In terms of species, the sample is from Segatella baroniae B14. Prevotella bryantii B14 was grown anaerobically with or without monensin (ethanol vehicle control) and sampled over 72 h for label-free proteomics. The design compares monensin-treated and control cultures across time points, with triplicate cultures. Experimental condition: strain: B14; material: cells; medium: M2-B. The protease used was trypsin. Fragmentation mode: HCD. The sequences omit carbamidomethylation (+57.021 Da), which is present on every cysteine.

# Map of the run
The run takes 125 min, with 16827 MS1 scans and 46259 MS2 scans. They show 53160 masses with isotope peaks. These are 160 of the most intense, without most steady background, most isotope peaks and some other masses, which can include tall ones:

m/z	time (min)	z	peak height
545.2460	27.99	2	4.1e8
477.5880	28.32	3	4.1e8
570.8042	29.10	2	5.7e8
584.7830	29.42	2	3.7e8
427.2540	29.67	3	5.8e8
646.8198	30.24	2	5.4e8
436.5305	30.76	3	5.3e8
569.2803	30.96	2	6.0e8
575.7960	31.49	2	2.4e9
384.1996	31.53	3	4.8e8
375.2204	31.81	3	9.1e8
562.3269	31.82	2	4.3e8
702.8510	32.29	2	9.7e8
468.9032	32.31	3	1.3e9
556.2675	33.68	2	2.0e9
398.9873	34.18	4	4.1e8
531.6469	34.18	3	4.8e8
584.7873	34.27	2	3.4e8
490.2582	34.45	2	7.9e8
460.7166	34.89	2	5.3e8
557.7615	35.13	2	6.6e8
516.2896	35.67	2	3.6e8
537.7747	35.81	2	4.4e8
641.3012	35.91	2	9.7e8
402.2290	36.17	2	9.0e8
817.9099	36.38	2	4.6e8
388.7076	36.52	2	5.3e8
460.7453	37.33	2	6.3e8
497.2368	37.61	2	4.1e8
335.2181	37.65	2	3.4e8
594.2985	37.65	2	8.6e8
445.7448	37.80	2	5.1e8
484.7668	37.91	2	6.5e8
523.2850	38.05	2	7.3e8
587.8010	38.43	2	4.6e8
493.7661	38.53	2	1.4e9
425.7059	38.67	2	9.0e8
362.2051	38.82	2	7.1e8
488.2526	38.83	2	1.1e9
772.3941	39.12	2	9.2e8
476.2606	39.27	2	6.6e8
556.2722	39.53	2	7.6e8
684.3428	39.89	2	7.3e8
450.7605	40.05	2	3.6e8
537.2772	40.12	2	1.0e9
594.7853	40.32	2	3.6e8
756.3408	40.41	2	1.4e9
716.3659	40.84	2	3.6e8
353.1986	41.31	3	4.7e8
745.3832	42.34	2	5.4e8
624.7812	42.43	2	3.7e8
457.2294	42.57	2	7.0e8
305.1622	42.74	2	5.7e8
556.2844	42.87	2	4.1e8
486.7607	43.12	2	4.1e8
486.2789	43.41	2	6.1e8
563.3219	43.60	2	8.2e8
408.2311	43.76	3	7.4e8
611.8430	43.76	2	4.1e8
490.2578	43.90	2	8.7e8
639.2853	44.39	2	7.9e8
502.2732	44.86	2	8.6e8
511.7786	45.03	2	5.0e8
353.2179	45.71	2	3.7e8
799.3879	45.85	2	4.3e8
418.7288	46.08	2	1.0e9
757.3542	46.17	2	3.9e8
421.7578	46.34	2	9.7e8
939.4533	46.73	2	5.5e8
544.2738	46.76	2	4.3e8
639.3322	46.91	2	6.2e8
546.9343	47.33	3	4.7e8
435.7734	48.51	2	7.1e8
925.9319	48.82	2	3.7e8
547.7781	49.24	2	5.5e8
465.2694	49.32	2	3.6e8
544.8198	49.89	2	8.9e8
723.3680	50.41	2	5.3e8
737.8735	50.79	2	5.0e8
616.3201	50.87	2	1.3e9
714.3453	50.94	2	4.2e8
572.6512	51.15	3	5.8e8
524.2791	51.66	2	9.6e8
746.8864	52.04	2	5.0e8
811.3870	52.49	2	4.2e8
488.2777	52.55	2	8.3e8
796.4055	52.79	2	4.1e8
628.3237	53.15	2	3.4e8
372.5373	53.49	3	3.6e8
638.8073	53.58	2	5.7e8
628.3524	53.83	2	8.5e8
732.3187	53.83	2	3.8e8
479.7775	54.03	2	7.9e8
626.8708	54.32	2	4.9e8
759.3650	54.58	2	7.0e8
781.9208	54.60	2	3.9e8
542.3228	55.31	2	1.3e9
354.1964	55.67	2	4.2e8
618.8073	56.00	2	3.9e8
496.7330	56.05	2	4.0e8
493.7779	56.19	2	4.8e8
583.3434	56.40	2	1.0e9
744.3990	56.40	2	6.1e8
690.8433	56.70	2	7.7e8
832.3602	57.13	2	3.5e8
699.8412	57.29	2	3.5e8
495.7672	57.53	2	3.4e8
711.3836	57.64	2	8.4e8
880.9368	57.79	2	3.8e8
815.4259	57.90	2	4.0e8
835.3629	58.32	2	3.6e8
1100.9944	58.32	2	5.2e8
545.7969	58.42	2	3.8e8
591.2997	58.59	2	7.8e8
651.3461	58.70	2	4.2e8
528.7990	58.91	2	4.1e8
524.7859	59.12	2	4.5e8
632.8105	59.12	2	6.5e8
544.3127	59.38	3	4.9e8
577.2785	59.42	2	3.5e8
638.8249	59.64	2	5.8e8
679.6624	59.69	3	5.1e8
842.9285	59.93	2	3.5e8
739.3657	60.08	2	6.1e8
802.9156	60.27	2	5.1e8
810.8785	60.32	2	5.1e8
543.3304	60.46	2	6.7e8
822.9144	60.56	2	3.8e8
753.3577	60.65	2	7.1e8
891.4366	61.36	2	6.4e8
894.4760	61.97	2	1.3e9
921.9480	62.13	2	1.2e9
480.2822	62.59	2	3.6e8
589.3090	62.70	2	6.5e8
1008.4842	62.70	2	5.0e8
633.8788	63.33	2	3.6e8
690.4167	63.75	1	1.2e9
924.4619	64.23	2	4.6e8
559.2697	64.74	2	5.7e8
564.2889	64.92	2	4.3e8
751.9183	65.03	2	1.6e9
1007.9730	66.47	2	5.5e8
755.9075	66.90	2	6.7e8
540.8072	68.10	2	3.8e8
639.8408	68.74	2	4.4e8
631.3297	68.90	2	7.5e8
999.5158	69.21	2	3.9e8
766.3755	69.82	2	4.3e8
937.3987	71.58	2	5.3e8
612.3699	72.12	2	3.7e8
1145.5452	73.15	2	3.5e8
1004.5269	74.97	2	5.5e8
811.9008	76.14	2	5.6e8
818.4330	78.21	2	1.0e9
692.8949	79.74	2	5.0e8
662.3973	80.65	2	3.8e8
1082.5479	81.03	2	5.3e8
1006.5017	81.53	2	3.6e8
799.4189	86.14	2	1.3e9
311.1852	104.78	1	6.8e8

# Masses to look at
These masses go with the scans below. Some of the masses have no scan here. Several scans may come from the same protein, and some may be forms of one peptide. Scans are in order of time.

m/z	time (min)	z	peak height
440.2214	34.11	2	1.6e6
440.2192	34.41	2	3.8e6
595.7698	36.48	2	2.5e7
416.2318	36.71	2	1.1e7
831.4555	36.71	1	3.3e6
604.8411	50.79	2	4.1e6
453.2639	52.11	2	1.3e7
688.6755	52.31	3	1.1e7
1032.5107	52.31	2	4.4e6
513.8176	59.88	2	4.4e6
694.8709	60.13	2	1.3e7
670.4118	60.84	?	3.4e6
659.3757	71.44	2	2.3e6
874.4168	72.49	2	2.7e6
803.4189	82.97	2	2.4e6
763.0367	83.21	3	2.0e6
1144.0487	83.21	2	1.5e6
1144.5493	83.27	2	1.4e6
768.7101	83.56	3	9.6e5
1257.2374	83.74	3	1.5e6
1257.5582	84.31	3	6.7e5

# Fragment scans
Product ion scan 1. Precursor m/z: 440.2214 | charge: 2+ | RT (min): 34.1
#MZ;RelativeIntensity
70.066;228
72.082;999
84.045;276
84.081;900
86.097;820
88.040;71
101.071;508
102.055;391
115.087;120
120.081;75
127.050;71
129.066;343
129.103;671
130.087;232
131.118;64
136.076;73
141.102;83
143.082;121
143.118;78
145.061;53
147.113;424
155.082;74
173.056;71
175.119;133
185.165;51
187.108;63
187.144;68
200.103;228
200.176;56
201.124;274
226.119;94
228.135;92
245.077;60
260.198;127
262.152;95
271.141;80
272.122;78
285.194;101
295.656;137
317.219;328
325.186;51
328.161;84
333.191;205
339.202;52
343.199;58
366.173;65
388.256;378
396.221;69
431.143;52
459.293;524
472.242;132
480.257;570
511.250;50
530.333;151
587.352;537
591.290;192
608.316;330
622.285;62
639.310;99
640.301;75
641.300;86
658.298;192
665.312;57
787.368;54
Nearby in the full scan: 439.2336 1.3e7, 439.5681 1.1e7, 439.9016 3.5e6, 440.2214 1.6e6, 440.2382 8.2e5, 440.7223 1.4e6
Peaks accounted for:
72.08,V immonium
84.05,Q-NH3 immonium
88.04,D immonium
101.07,Q immonium
120.08,F immonium
145.06,a2
173.06,b2
175.12,y1
262.15,y2
272.12,b3
295.66,y5-H2O++
333.19,y3
480.26,y4
591.29,y5-NH3
608.32,y5
Assignment: GDVQFASR (0.99)
Source protein: Tetratricopeptide repeat domain protein (PBR_1066, D8DUP6, Segatella baroniae)

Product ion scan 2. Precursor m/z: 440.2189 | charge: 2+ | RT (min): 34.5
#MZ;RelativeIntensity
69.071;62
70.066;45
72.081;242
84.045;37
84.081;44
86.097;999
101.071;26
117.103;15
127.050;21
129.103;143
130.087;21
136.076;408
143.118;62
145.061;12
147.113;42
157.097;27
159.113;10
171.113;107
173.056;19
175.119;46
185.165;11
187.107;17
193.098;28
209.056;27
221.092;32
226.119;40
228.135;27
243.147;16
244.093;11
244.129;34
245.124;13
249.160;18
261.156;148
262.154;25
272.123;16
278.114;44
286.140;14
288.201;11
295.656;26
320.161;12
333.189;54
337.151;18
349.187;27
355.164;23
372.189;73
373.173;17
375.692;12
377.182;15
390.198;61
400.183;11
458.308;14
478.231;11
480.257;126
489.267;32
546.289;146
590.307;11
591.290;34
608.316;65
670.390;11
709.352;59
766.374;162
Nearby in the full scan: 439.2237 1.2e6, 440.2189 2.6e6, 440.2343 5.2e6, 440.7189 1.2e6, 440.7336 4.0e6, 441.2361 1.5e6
The same precursor as scan 1 and at about the same time. The peaks in common include scan 1's b2, b3, y1, y2, y3, y4 and y5.
Peaks accounted for:
72.08,V immonium
84.05,Q-NH3 immonium
101.07,Q immonium
145.06,a2
173.06,b2
175.12,y1
244.13,a3
245.12,y2-NH3
262.15,y2
272.12,b3
295.66,y5-H2O++
333.19,y3
372.19,a4
400.18,b4
480.26,y4
590.31,y5-H2O
591.29,y5-NH3
608.32,y5
Assignment: GDVQFASR (0.99)
Source protein: Tetratricopeptide repeat domain protein (PBR_1066, D8DUP6, Segatella baroniae)
Likely co-fragmented peptide: IGYGVENK (2+), giving y1 147.11, b2 171.11, y2 261.16, y3 390.20, y4 489.27, y5 546.29, y6 709.35, y7 766.37

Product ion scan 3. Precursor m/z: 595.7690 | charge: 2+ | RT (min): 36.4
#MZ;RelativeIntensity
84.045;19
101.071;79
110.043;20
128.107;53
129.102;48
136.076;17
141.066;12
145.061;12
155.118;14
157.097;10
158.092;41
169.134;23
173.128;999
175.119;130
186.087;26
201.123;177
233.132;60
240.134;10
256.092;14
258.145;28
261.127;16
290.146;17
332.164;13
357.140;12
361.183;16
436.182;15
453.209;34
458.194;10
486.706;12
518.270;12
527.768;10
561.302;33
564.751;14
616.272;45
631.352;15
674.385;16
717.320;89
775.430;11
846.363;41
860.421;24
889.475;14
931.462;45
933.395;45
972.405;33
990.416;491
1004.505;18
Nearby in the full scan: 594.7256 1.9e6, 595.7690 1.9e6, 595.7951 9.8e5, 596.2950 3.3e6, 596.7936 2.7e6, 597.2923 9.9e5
Peaks accounted for:
84.05,E-H2O immonium
129.10,int VG-CO
136.08,Y immonium
145.06,int GS
157.10,int VG
158.09,y1-NH3
173.13,a2
175.12,y1
201.12,b2
240.13,b3-H2O
258.15,b3
290.15,y2
436.18,y3-NH3
453.21,y3
458.19,y7-H2O++
486.71,y8-H2O++
616.27,y4
717.32,y5
846.36,y6
933.40,y7
972.41,y8-H2O
990.42,y8
Assignment: TVGSETYYDR (0.99)
Source protein: Tetratricopeptide repeat domain protein (PBR_1066, D8DUP6, Segatella baroniae)
Likely co-fragmented peptide: NADNTITVGER (2+), giving b2 186.09, y3 361.18, y5 561.30, y6 674.39, y7 775.43, y8 889.48, y9 1004.51

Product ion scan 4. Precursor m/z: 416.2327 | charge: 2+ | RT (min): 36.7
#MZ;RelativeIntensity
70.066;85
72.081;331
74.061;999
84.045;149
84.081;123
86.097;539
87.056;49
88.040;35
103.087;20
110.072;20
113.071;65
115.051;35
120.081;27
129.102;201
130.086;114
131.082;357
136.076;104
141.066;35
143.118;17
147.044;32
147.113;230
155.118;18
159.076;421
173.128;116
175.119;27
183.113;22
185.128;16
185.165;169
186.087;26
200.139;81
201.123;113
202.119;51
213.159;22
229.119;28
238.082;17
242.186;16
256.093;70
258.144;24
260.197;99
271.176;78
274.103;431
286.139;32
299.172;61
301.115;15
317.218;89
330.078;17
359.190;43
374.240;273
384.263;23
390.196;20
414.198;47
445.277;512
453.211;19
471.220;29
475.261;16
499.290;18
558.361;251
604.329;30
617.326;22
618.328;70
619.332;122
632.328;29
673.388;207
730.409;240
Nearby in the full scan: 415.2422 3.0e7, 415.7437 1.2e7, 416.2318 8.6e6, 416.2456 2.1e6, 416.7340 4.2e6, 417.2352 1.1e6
Peaks accounted for:
74.06,a1
84.08,K-NH3 immonium
86.10,L/I immonium
87.06,int GG-CO
88.04,D immonium
115.05,int GG
129.10,y1-H2O
130.09,y1-NH3
131.08,a2
141.07,b2-H2O
147.11,y1
159.08,b2
185.13,int IA
186.09,int AGG
201.12,int DI-CO
229.12,int DI
242.19,y2-H2O
256.09,b3-H2O
260.20,y2
274.10,b3
286.14,int GDI
299.17,int IAGG
317.22,y3
374.24,y4
445.28,y5
558.36,y6
673.39,y7
730.41,y8
Assignment: TGDIAGGLK (0.99)
Source protein: Tetratricopeptide repeat domain protein (PBR_1066, D8DUP6, Segatella baroniae)

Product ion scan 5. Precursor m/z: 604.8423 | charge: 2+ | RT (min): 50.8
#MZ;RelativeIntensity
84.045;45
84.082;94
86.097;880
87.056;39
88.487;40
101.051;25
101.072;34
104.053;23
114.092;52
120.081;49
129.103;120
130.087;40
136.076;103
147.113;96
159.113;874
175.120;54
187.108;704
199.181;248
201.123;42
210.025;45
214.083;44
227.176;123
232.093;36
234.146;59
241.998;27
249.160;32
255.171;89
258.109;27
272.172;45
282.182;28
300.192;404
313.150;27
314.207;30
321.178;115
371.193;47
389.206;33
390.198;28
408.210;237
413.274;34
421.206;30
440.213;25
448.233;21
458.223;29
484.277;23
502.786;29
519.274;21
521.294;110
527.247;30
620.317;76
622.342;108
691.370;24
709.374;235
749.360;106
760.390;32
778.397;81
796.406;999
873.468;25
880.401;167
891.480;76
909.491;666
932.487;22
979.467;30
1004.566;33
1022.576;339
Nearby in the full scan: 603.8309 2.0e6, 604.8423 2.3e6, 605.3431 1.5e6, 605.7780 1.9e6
Peaks accounted for:
84.08,K-NH3 immonium
86.10,L/I immonium
129.10,y1-H2O
130.09,y1-NH3
147.11,y1
159.11,a2
187.11,b2
199.18,int IL-CO
201.12,int LS
227.18,int IL
234.15,y2
282.18,b3-H2O
300.19,b3
314.21,int ILS
321.18,y3
389.21,int LSST
390.20,y4-H2O
408.21,y4
413.27,b4
502.79,y10-H2O++
521.29,y5
622.34,y6
691.37,y7-H2O
709.37,y7
778.40,y8-H2O
796.41,y8
891.48,y9-H2O
909.49,y9
1004.57,y10-H2O
1022.58,y10
Assignment: SVILSSTLSSSK (0.99)
Source protein: Prolyl aminopeptidase (PBR_2408, D8DUL5, Segatella baroniae)

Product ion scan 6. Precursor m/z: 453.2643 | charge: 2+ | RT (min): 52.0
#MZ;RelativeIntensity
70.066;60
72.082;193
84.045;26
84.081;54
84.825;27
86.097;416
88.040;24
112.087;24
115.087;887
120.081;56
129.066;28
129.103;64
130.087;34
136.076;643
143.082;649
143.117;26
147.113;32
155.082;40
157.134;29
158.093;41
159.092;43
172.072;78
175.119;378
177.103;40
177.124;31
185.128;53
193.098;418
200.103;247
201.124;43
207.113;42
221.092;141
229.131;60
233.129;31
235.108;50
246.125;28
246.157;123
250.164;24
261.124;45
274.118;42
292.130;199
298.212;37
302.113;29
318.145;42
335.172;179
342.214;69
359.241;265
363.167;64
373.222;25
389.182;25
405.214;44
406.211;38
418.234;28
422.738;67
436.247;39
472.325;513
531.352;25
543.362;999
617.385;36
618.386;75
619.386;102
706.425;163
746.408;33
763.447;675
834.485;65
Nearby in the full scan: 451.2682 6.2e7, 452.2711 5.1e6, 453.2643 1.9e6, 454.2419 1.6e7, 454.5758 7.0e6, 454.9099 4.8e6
Peaks accounted for:
86.10,L/I immonium
112.09,R-NH3 immonium
115.09,a2
129.07,int AG
136.08,Y immonium
143.08,b2
157.13,int AL-CO
158.09,y1-NH3
175.12,y1
185.13,int AL
193.10,int GY-CO
200.10,b3
207.11,int YA-CO
221.09,int GY
229.13,y2-NH3
235.11,int YA
246.16,y2
292.13,int AGY
298.21,int ALL
335.17,a4
342.21,y3-NH3
359.24,y3
363.17,b4
405.21,int GYAL
472.33,y4
543.36,y5
706.43,y6
763.45,y7
834.49,y8
Assignment: AAGYALLAR (0.99)
Source protein: Tetratricopeptide repeat domain protein (PBR_1066, D8DUP6, Segatella baroniae)

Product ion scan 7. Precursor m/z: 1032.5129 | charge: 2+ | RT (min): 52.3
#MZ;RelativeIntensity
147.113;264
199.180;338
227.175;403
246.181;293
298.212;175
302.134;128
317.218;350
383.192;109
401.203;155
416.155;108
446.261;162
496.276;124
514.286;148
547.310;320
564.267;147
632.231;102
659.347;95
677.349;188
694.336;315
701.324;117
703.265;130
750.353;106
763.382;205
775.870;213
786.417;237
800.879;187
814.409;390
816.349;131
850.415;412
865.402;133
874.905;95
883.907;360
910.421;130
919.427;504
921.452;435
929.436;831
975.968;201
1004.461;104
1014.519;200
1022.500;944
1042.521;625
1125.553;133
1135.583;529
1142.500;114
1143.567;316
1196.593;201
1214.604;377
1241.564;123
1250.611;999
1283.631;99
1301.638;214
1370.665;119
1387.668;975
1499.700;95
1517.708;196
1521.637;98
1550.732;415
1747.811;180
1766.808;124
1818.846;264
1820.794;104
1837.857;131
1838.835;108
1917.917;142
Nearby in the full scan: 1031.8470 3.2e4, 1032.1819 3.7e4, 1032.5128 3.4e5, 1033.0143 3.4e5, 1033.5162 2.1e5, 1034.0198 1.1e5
Peaks accounted for:
147.11,y1
199.18,a2
227.18,b2
246.18,y2
298.21,b3
302.13,int TEA
317.22,y3
401.20,int LASE
416.16,int YHD
446.26,y4
496.28,b5-H2O
514.29,b5
547.31,y5
677.35,b6
694.34,y13++
750.35,b14-H2O++
763.38,y7
775.87,y14++
786.42,a7
800.88,b15-H2O++
814.41,b7
850.42,y8
865.40,b16-H2O++
874.91,y16-H2O++
883.91,y16++
910.42,y17-H2O++
919.43,y17++
921.45,y9
929.44,b8
975.97,y18++
1014.52,a9
1022.50,y10
1042.52,b9
1125.55,b10-H2O
1135.58,y11
1143.57,b10
1196.59,b11-H2O
1214.60,b11
1250.61,y12
1283.63,b12-H2O
1301.64,b12
1370.67,b13-H2O
1387.67,y13
1499.70,b14-H2O
1517.71,b14
1550.73,y14
1747.81,b16
1766.81,y16
1818.85,b17
1837.86,y17
1917.92,b18
Assignment: ILASEYHDITASSETEAVK (0.99)
Source protein: Tetratricopeptide repeat domain protein (PBR_1066, D8DUP6, Segatella baroniae)

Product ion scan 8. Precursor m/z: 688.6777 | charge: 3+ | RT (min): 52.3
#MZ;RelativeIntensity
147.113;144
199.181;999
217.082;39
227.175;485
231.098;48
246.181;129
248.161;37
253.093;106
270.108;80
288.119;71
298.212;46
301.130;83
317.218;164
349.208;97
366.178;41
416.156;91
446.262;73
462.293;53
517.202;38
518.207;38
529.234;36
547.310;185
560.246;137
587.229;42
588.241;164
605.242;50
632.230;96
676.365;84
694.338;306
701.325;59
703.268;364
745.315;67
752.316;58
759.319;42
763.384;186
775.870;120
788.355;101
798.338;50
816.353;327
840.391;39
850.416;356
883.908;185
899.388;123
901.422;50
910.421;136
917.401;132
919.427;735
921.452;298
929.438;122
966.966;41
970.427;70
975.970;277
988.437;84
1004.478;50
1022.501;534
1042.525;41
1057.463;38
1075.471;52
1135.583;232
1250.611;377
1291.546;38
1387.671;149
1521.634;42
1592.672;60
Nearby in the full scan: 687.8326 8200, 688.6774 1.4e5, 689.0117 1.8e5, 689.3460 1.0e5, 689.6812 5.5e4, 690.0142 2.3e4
Same neutral mass as scan 7, in a different charge state and at about the same time. Recurring here: that scan's y11, y12, y13, y13++, y14++, y16++, y17++ and y18++.
Peaks accounted for:
147.11,y1
199.18,a2
217.08,int SE
227.18,b2
231.10,int ET
246.18,y2
253.09,int HD
270.11,int ASE-H2O
288.12,int ASE
298.21,b3
301.13,int YH
317.22,y3
366.18,int HDI
416.16,int YHD
446.26,y4
517.20,int SEYH
547.31,y5
694.34,y13++
763.38,y7
775.87,y14++
840.39,y15++
850.42,y8
883.91,y16++
910.42,y17-H2O++
919.43,y17++
921.45,y9
929.44,b8
966.97,y18-H2O++
975.97,y18++
1022.50,y10
1042.53,b9
1135.58,y11
1250.61,y12
1387.67,y13
Assignment: ILASEYHDITASSETEAVK (0.99)
Source protein: Tetratricopeptide repeat domain protein (PBR_1066, D8DUP6, Segatella baroniae)

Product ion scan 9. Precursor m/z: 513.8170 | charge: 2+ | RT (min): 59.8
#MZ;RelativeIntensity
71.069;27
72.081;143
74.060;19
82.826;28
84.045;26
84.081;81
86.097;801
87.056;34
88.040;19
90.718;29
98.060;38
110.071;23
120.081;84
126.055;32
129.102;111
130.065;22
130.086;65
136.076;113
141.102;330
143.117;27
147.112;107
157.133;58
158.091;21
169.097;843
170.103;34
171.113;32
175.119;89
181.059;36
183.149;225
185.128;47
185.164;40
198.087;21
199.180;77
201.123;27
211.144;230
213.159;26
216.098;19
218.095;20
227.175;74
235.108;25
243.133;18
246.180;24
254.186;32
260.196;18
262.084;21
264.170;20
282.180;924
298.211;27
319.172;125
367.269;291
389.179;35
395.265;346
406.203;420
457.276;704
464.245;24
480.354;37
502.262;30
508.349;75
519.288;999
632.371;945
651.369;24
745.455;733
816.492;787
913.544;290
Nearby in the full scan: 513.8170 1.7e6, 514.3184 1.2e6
Peaks accounted for:
86.10,L/I immonium
141.10,int PA-CO
157.13,int AL-CO
158.09,y1-NH3
169.10,int PA
175.12,y1
183.15,a2
185.13,int AL
199.18,int LI-CO
201.12,int IS
211.14,b2
227.18,int LI
254.19,a3
264.17,b3-H2O
282.18,b3
298.21,int ALI
319.17,y3
367.27,a4
389.18,y4-NH3
395.27,b4
406.20,y4
457.28,y9++
480.35,a5
502.26,y5-NH3
508.35,b5
519.29,y5
632.37,y6
745.46,y7
816.49,y8
913.54,y9
Assignment: IPALIISGSR (0.99)
Source protein: Prolyl aminopeptidase (PBR_2408, D8DUL5, Segatella baroniae)

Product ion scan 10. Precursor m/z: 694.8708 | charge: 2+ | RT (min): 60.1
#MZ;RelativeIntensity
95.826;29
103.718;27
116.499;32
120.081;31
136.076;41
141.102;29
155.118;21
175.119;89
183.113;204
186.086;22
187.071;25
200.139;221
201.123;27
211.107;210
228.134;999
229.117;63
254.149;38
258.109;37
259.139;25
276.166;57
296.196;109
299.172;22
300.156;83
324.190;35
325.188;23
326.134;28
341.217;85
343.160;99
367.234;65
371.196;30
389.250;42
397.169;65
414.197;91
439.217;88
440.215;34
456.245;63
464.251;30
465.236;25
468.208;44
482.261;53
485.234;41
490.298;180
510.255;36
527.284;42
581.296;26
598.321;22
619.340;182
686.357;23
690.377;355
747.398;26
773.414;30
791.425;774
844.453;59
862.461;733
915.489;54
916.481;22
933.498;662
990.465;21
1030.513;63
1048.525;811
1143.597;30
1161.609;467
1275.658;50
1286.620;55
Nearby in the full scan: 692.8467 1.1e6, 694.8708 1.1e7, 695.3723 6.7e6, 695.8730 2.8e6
Peaks accounted for:
175.12,y1
187.07,int DA
200.14,a2
201.12,int LD-CO
211.11,b2-NH3
228.13,b2
229.12,int LD
258.11,int DAA
259.14,y2-NH3
276.17,y2
300.16,int LDA
324.19,b3-NH3
341.22,b3
343.16,int NLD
389.25,y3
414.20,int NLDA
439.22,b4-NH3
456.25,b4
490.30,y4
510.26,b5-NH3
527.28,b5
581.30,b6-NH3
598.32,b6
619.34,y5
686.36,precursor-NH3++
690.38,y6
773.41,y7-H2O
791.43,y7
844.45,y8-H2O
862.46,y8
915.49,y9-H2O
916.48,y9-NH3
933.50,y9
1030.51,y10-H2O
1048.53,y10
1143.60,y11-H2O
1161.61,y11
1275.66,y12
Assignment: LNLDAATAETLTR (0.99)
Source protein: Tetratricopeptide repeat domain protein (PBR_1066, D8DUP6, Segatella baroniae)

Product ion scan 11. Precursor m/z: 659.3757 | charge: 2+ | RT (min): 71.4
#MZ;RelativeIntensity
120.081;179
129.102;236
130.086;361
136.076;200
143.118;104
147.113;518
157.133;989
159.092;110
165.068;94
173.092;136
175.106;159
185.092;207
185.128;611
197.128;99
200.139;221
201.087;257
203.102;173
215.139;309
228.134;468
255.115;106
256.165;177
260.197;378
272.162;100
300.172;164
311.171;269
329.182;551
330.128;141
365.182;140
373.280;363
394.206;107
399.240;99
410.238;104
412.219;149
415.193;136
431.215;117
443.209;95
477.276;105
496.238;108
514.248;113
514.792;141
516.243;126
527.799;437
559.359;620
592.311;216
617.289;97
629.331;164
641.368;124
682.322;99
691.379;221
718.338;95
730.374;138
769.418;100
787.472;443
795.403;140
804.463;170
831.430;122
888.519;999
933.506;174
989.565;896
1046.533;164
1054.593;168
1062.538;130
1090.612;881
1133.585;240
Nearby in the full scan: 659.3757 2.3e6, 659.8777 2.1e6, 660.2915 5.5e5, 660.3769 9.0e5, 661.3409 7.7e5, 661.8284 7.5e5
Peaks accounted for:
129.10,y1-H2O
130.09,y1-NH3
147.11,y1
159.09,W immonium
175.11,int TT-CO
185.09,int TT-H2O
197.13,int IT-H2O
200.14,a3
203.10,int TT
215.14,int IT
228.13,b3
260.20,y2
272.16,int GIT
300.17,int WL
311.17,b4-H2O
329.18,b4
373.28,y3
399.24,int VWL
412.22,b5-H2O
431.22,int TTEV
516.24,int TEVW
559.36,y4
787.47,y6
888.52,y7
989.57,y8
1090.61,y9
Assignment: GGITTTEVWLIK (0.99)
Source protein: Tetratricopeptide repeat domain protein (PBR_1066, D8DUP6, Segatella baroniae)

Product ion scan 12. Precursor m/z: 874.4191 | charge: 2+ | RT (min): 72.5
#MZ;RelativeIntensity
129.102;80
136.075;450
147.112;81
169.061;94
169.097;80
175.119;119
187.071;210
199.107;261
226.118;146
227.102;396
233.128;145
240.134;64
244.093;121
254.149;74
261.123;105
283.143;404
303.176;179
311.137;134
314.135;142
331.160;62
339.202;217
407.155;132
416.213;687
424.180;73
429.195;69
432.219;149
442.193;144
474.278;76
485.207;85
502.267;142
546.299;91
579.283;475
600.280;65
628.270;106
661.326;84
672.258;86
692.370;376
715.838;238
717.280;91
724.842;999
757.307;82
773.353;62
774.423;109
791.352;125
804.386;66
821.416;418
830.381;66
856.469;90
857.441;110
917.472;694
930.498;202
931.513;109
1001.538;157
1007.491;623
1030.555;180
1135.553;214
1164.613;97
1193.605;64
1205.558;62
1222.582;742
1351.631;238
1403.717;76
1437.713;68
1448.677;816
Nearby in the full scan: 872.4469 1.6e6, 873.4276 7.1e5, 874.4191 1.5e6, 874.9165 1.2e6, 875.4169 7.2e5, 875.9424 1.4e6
Peaks accounted for:
169.06,b2-H2O
175.12,y1
187.07,b2
199.11,int PE-CO
227.10,int PE
303.18,y3
314.14,int PES
432.22,y4
442.19,int PESQ
579.28,y5
628.27,int PESQW
692.37,y6
715.84,y12-H2O++
724.84,y12++
804.39,y7-NH3
821.42,y7
1007.49,y8
1135.55,y9
1205.56,y10-NH3
1222.58,y10
1351.63,y11
1448.68,y12
Assignment: EGIPESQWELFEGAR (0.99)
Source protein: Prolyl aminopeptidase (PBR_2408, D8DUL5, Segatella baroniae)

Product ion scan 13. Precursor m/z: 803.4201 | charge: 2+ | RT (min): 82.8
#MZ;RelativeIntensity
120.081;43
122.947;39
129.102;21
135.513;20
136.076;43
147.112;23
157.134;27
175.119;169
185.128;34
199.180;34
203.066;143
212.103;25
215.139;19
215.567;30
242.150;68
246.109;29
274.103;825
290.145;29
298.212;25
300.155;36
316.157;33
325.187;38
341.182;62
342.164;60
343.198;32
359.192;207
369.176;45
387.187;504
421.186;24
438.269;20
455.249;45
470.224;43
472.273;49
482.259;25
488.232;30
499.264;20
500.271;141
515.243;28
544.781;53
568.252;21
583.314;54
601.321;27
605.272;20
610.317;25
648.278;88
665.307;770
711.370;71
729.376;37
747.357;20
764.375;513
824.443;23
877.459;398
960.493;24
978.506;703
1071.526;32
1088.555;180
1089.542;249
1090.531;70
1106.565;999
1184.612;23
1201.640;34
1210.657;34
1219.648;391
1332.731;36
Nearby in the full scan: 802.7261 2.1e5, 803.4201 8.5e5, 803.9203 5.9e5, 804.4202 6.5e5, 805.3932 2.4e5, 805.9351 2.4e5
Peaks accounted for:
120.08,F immonium
157.13,int AL-CO
175.12,y1
185.13,int AL
203.07,b2
215.14,int TI
242.15,int IQ
246.11,a3
274.10,b3
290.15,y2
298.21,int ALI
300.16,int DAL
325.19,int IQT-H2O
343.20,int IQT
359.19,a4
369.18,b4-H2O
387.19,b4
421.19,y3
472.27,a5
482.26,b5-H2O
500.27,b5
544.78,y9-H2O++
568.25,y4
601.32,y10-H2O++
648.28,y5-NH3
665.31,y5
711.37,b7-H2O
729.38,b7
764.38,y6
824.44,b8-H2O
877.46,y7
960.49,y8-H2O
978.51,y8
1088.56,y9-H2O
1089.54,y9-NH3
1106.57,y9
1201.64,y10-H2O
1219.65,y10
1332.73,y11
Assignment: SDALIQTIVPFMDR (0.99)
Source protein: Tetratricopeptide repeat domain protein (PBR_1066, D8DUP6, Segatella baroniae)

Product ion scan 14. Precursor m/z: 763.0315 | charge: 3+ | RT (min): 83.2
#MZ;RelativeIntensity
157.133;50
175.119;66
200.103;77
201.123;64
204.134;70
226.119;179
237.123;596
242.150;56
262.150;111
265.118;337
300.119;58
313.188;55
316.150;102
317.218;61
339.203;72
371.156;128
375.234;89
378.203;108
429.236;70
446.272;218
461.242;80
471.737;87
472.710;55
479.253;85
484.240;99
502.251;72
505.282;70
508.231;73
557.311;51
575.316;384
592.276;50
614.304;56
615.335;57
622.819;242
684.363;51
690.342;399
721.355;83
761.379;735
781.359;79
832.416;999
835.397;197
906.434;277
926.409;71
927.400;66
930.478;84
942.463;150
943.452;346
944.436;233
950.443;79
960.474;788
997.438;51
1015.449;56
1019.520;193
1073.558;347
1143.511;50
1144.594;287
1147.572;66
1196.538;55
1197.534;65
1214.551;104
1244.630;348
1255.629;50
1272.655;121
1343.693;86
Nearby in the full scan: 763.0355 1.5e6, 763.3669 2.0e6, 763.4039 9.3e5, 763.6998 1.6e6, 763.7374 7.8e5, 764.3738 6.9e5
Peaks accounted for:
175.12,y1
200.10,int AQ
201.12,int LS
237.12,a2
242.15,int LQ
262.15,y2
265.12,b2
313.19,int QAL
375.23,y3
378.20,b3
446.27,y4
461.24,b4-H2O
471.74,y9-H2O++
479.25,b4
575.32,y5
592.28,b5-H2O
690.34,y6
761.38,y7
781.36,b7
832.42,y8
926.41,b8-H2O
927.40,b8-NH3
942.46,y9-H2O
943.45,y9-NH3
960.47,y9
997.44,b9-H2O
1015.45,b9
1073.56,y10
1143.51,b10
1144.59,y11
1196.54,b11-H2O
1197.53,b11-NH3
1214.55,b11
1255.63,y12-NH3
1272.66,y12
1343.69,y13
Assignment: TYLTMGNYAQALQAADEALSR (0.90)
Source protein: Tetratricopeptide repeat domain protein (PBR_1066, D8DUP6, Segatella baroniae)
Likely co-fragmented peptide: ESTALLSLDIPQLANSEGMLGK (3+), giving y2 204.13, y3 317.22, b5 502.25, y5 505.28, b6 615.34, y7 721.36, y8 835.40, y9 906.43, b9 930.48, y10 1019.52, y11 1147.57, y12 1244.63

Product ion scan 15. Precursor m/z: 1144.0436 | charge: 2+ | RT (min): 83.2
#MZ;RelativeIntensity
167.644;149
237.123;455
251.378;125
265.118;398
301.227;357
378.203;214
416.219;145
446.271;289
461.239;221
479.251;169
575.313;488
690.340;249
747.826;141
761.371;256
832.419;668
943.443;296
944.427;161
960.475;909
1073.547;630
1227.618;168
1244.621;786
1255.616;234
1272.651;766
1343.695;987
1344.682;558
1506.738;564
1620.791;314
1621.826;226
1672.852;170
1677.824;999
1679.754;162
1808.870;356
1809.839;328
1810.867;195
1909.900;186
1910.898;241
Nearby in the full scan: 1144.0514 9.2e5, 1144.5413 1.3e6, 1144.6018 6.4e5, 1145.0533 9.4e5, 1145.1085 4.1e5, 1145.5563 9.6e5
Same neutral mass as scan 14, at another charge and at about the same time. Shared peaks include that scan's y5, y6, y7, y8, y9, y10, y12 and y13.
Peaks accounted for:
237.12,a2
265.12,b2
378.20,b3
446.27,y4
461.24,b4-H2O
479.25,b4
575.31,y5
690.34,y6
761.37,y7
832.42,y8
943.44,y9-NH3
944.43,b8
960.48,y9
1073.55,y10
1255.62,y12-NH3
1272.65,y12
1343.70,y13
1506.74,y14
1620.79,y15
1677.82,y16
1808.87,y17
1909.90,y18
1910.90,y18 isotope
Assignment: TYLTMGNYAQALQAADEALSR (0.90)
Source protein: Tetratricopeptide repeat domain protein (PBR_1066, D8DUP6, Segatella baroniae)

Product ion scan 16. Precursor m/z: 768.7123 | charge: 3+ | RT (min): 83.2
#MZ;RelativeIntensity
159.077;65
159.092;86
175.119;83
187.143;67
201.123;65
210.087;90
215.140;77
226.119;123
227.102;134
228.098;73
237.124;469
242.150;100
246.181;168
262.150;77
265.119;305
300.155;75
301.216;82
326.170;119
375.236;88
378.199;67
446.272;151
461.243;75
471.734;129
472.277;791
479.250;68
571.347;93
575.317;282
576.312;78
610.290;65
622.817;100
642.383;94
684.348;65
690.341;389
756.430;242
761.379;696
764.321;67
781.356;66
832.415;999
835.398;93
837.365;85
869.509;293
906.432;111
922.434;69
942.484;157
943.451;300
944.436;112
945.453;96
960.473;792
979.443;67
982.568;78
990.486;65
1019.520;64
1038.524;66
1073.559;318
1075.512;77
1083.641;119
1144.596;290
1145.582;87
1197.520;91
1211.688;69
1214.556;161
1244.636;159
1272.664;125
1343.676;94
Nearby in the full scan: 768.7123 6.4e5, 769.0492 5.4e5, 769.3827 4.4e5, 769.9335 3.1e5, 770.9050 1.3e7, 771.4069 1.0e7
Peaks accounted for:
175.12,y1
187.14,int LT-CO
201.12,int LS
215.14,int LT
237.12,a2
242.15,int LQ
262.15,y2
265.12,b2
375.24,y3
378.20,b3
446.27,y4
461.24,b4-H2O
471.73,y9-H2O++
479.25,b4
575.32,y5
690.34,y6
761.38,y7
832.42,y8
943.45,y9-NH3
960.47,y9
1073.56,y10
1144.60,y11
1272.66,y12
Assignment: TYLTM(+15.99)GNYAQALQAADEALSR selected as M+1 (0.85)
Source protein: Tetratricopeptide repeat domain protein (PBR_1066, D8DUP6, Segatella baroniae)

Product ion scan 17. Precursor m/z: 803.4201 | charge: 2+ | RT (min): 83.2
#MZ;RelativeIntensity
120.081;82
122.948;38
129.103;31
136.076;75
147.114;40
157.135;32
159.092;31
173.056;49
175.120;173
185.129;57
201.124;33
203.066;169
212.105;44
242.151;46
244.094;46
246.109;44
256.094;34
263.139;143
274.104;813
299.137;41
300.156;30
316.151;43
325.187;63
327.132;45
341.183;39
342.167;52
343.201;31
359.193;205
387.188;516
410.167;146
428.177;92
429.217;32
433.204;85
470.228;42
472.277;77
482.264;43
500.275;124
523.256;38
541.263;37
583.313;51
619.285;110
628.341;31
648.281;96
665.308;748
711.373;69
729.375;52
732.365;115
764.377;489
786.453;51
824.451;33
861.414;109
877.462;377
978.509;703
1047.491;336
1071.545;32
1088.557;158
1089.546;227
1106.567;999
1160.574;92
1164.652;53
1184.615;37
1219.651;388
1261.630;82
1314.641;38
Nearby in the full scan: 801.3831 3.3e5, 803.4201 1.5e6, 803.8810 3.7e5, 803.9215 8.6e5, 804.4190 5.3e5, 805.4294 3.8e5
Same precursor as scan 13 and at about the same time. Shared peaks include scan 13's b7, y1, y5, y6, y7, y8, y9 and y10.
Peaks accounted for:
120.08,F immonium
157.14,int AL-CO
175.12,y1
185.13,int AL
203.07,b2
242.15,int IQ
246.11,a3
256.09,b3-H2O
274.10,b3
300.16,int DAL
325.19,int IQT-H2O
343.20,int IQT
359.19,a4
387.19,b4
472.28,a5
482.26,b5-H2O
500.28,b5
648.28,y5-NH3
665.31,y5
711.37,b7-H2O
729.38,b7
764.38,y6
824.45,b8-H2O
877.46,y7
978.51,y8
1088.56,y9-H2O
1089.55,y9-NH3
1106.57,y9
1219.65,y10
Assignment: SDALIQTIVPFMDR (0.99)
Source protein: Tetratricopeptide repeat domain protein (PBR_1066, D8DUP6, Segatella baroniae)

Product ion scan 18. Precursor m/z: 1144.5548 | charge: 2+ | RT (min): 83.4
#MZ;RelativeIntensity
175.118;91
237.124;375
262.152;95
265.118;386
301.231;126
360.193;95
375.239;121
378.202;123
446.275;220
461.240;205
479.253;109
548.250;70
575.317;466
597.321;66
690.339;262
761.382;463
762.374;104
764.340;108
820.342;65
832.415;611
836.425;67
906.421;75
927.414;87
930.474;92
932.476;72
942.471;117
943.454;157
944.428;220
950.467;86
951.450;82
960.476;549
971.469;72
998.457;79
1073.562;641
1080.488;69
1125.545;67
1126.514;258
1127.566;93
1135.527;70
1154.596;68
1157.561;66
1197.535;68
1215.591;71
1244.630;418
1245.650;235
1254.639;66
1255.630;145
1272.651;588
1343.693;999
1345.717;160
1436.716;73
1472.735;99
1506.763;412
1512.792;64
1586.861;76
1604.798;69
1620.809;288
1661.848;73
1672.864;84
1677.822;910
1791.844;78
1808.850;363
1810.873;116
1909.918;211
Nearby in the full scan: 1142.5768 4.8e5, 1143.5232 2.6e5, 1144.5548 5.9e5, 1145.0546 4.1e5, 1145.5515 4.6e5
Peaks accounted for:
175.12,y1
237.12,a2
262.15,y2
265.12,b2
360.19,b3-H2O
375.24,y3
378.20,b3
446.28,y4
461.24,b4-H2O
479.25,b4
575.32,y5
690.34,y6
761.38,y7
764.34,b7-NH3
832.42,y8
942.47,y9-H2O
943.45,y9-NH3
944.43,b8
960.48,y9
1073.56,y10
1127.57,y11-NH3
1135.53,precursor-NH3++
1197.54,b11-NH3
1254.64,y12-H2O
1255.63,y12-NH3
1272.65,y12
1343.69,y13
1506.76,y14
1620.81,y15
1677.82,y16
1791.84,y17-NH3
1808.85,y17
1909.92,y18
Assignment: TYLTMGNYAQALQAADEALSR selected as M+1 (0.99)
Source protein: Tetratricopeptide repeat domain protein (PBR_1066, D8DUP6, Segatella baroniae)

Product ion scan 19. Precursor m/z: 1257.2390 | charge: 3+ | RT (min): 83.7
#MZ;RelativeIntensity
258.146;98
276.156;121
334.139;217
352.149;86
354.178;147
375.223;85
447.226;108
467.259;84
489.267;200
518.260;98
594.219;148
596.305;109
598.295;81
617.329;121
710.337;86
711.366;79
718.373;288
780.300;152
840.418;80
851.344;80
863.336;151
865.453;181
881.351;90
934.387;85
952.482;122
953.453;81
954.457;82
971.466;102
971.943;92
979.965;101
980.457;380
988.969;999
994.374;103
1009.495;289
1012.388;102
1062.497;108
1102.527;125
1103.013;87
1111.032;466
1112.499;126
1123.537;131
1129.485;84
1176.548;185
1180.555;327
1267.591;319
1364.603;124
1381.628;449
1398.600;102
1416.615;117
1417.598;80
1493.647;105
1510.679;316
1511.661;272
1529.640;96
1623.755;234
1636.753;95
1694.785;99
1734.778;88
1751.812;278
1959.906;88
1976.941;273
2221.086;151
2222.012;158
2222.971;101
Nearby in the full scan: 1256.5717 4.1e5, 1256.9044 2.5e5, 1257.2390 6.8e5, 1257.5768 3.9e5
Peaks accounted for:
258.15,y2-H2O
276.16,y2
334.14,b3-H2O
352.15,b3
354.18,int PQGA
375.22,y3
447.23,b4-H2O
467.26,int PQGAL
489.27,y4
518.26,b5-H2O
594.22,int PDSYM
596.31,int PQGALE
598.30,int PFPQGA
617.33,y5
718.37,y6
780.30,int PDSYMW
865.45,y7
952.48,y8
979.97,y19-H2O++
980.46,y19-NH3++
988.97,y19++
1009.50,y9
1062.50,y20++
1102.53,y21-NH3++
1111.03,y21++
1123.54,y10
1129.49,b10
1176.55,y22++
1180.56,y11
1267.59,y12
1364.60,y13-NH3
1381.63,y13
1398.60,b12-H2O
1416.62,b12
1493.65,y14-NH3
1510.68,y14
1529.64,b13-H2O
1623.76,y15
1694.79,y16
1734.78,y17-NH3
1751.81,y17
1959.91,y19-NH3
1976.94,y19
Assignment: TYSIAPDSYMWTMPFPQGALENSGNGSFTQNVEK selected as M+2 (0.99)
Source protein: Tetratricopeptide repeat domain protein (PBR_1066, D8DUP6, Segatella baroniae)

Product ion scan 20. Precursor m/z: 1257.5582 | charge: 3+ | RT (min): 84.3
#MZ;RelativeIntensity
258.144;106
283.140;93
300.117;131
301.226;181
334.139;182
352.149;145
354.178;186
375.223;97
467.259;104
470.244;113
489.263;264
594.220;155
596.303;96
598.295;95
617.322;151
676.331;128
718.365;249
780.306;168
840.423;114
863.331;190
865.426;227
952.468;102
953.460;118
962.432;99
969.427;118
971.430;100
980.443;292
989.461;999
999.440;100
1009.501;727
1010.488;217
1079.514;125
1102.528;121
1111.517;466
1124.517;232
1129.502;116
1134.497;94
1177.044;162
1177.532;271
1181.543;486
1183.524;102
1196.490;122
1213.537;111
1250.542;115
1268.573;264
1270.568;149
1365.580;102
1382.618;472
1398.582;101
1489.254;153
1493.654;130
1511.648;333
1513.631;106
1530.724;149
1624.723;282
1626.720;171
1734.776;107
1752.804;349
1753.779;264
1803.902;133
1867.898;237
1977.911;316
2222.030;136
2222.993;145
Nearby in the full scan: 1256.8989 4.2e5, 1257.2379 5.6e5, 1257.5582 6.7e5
Peaks accounted for:
258.14,y2-H2O
283.14,int PQG
300.12,int PDS
334.14,b3-H2O
352.15,b3
354.18,int PQGA
375.22,y3
467.26,int PQGAL
489.26,y4
594.22,int PDSYM
596.30,int PQGALE
598.30,int PFPQGA
617.32,y5
718.37,y6
865.43,y7
952.47,y8
980.44,b9-H2O
989.46,y19++
1009.50,y9
1102.53,y21-H2O++
1111.52,y21++
1124.52,y10
1129.50,b10
1177.04,y22++
1181.54,y11
1250.54,y12-H2O
1268.57,y12
1365.58,y13-NH3
1382.62,y13
1398.58,b12-H2O
1493.65,y14-H2O
1511.65,y14
1624.72,y15
1626.72,b14-H2O
1734.78,y17-H2O
1752.80,y17
1977.91,y19
2222.03,y21
Assignment: TYSIAPDSYMWTMPFPQGALENSGN(+0.98)GSFTQNVEK selected as M+2 (0.90)
Source protein: Tetratricopeptide repeat domain protein (PBR_1066, D8DUP6, Segatella baroniae)

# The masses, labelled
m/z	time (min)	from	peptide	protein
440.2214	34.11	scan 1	GDVQFASR	Tetratricopeptide repeat domain protein (D8DUP6)
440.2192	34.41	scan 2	GDVQFASR	Tetratricopeptide repeat domain protein (D8DUP6)
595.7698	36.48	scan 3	TVGSETYYDR	Tetratricopeptide repeat domain protein (D8DUP6)
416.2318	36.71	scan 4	TGDIAGGLK	Tetratricopeptide repeat domain protein (D8DUP6)
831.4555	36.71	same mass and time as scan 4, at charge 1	TGDIAGGLK	Tetratricopeptide repeat domain protein (D8DUP6)
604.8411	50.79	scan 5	SVILSSTLSSSK	Prolyl aminopeptidase (D8DUL5)
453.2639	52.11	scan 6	AAGYALLAR	Tetratricopeptide repeat domain protein (D8DUP6)
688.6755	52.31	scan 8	ILASEYHDITASSETEAVK	Tetratricopeptide repeat domain protein (D8DUP6)
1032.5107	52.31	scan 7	ILASEYHDITASSETEAVK	Tetratricopeptide repeat domain protein (D8DUP6)
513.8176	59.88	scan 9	IPALIISGSR	Prolyl aminopeptidase (D8DUL5)
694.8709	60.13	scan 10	LNLDAATAETLTR	Tetratricopeptide repeat domain protein (D8DUP6)
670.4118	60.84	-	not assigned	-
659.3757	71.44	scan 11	GGITTTEVWLIK	Tetratricopeptide repeat domain protein (D8DUP6)
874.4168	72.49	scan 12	EGIPESQWELFEGAR	Prolyl aminopeptidase (D8DUL5)
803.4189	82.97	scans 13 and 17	SDALIQTIVPFMDR	Tetratricopeptide repeat domain protein (D8DUP6)
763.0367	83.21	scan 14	TYLTMGNYAQALQAADEALSR	Tetratricopeptide repeat domain protein (D8DUP6)
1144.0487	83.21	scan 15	TYLTMGNYAQALQAADEALSR	Tetratricopeptide repeat domain protein (D8DUP6)
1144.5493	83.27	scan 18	TYLTMGNYAQALQAADEALSR selected as M+1	Tetratricopeptide repeat domain protein (D8DUP6)
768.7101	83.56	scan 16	TYLTM(+15.99)GNYAQALQAADEALSR selected as M+1	Tetratricopeptide repeat domain protein (D8DUP6)
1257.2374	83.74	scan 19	TYSIAPDSYMWTMPFPQGALENSGNGSFTQNVEK selected as M+2	Tetratricopeptide repeat domain protein (D8DUP6)
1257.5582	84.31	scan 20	TYSIAPDSYMWTMPFPQGALENSGN(+0.98)GSFTQNVEK selected as M+2	Tetratricopeptide repeat domain protein (D8DUP6)

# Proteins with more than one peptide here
- Scans 1, 2, 3, 4, 6, 7, 8, 10, 11, 13, 14, 15, 16, 17, 18, 19 and 20: 10 peptides of Tetratricopeptide repeat domain protein (PBR_1066, D8DUP6, Segatella baroniae). These scans cover residues 28-57, 123-130, 135-144, 153-164, 171-179, 189-207, 214-227, 230-242 and 248-281 of its 281 residues.
- Scans 5, 9 and 12: 3 peptides of Prolyl aminopeptidase (PBR_2408, D8DUL5, Segatella baroniae). These scans cover residues 126-137, 235-244 and 257-271 of its 294 residues.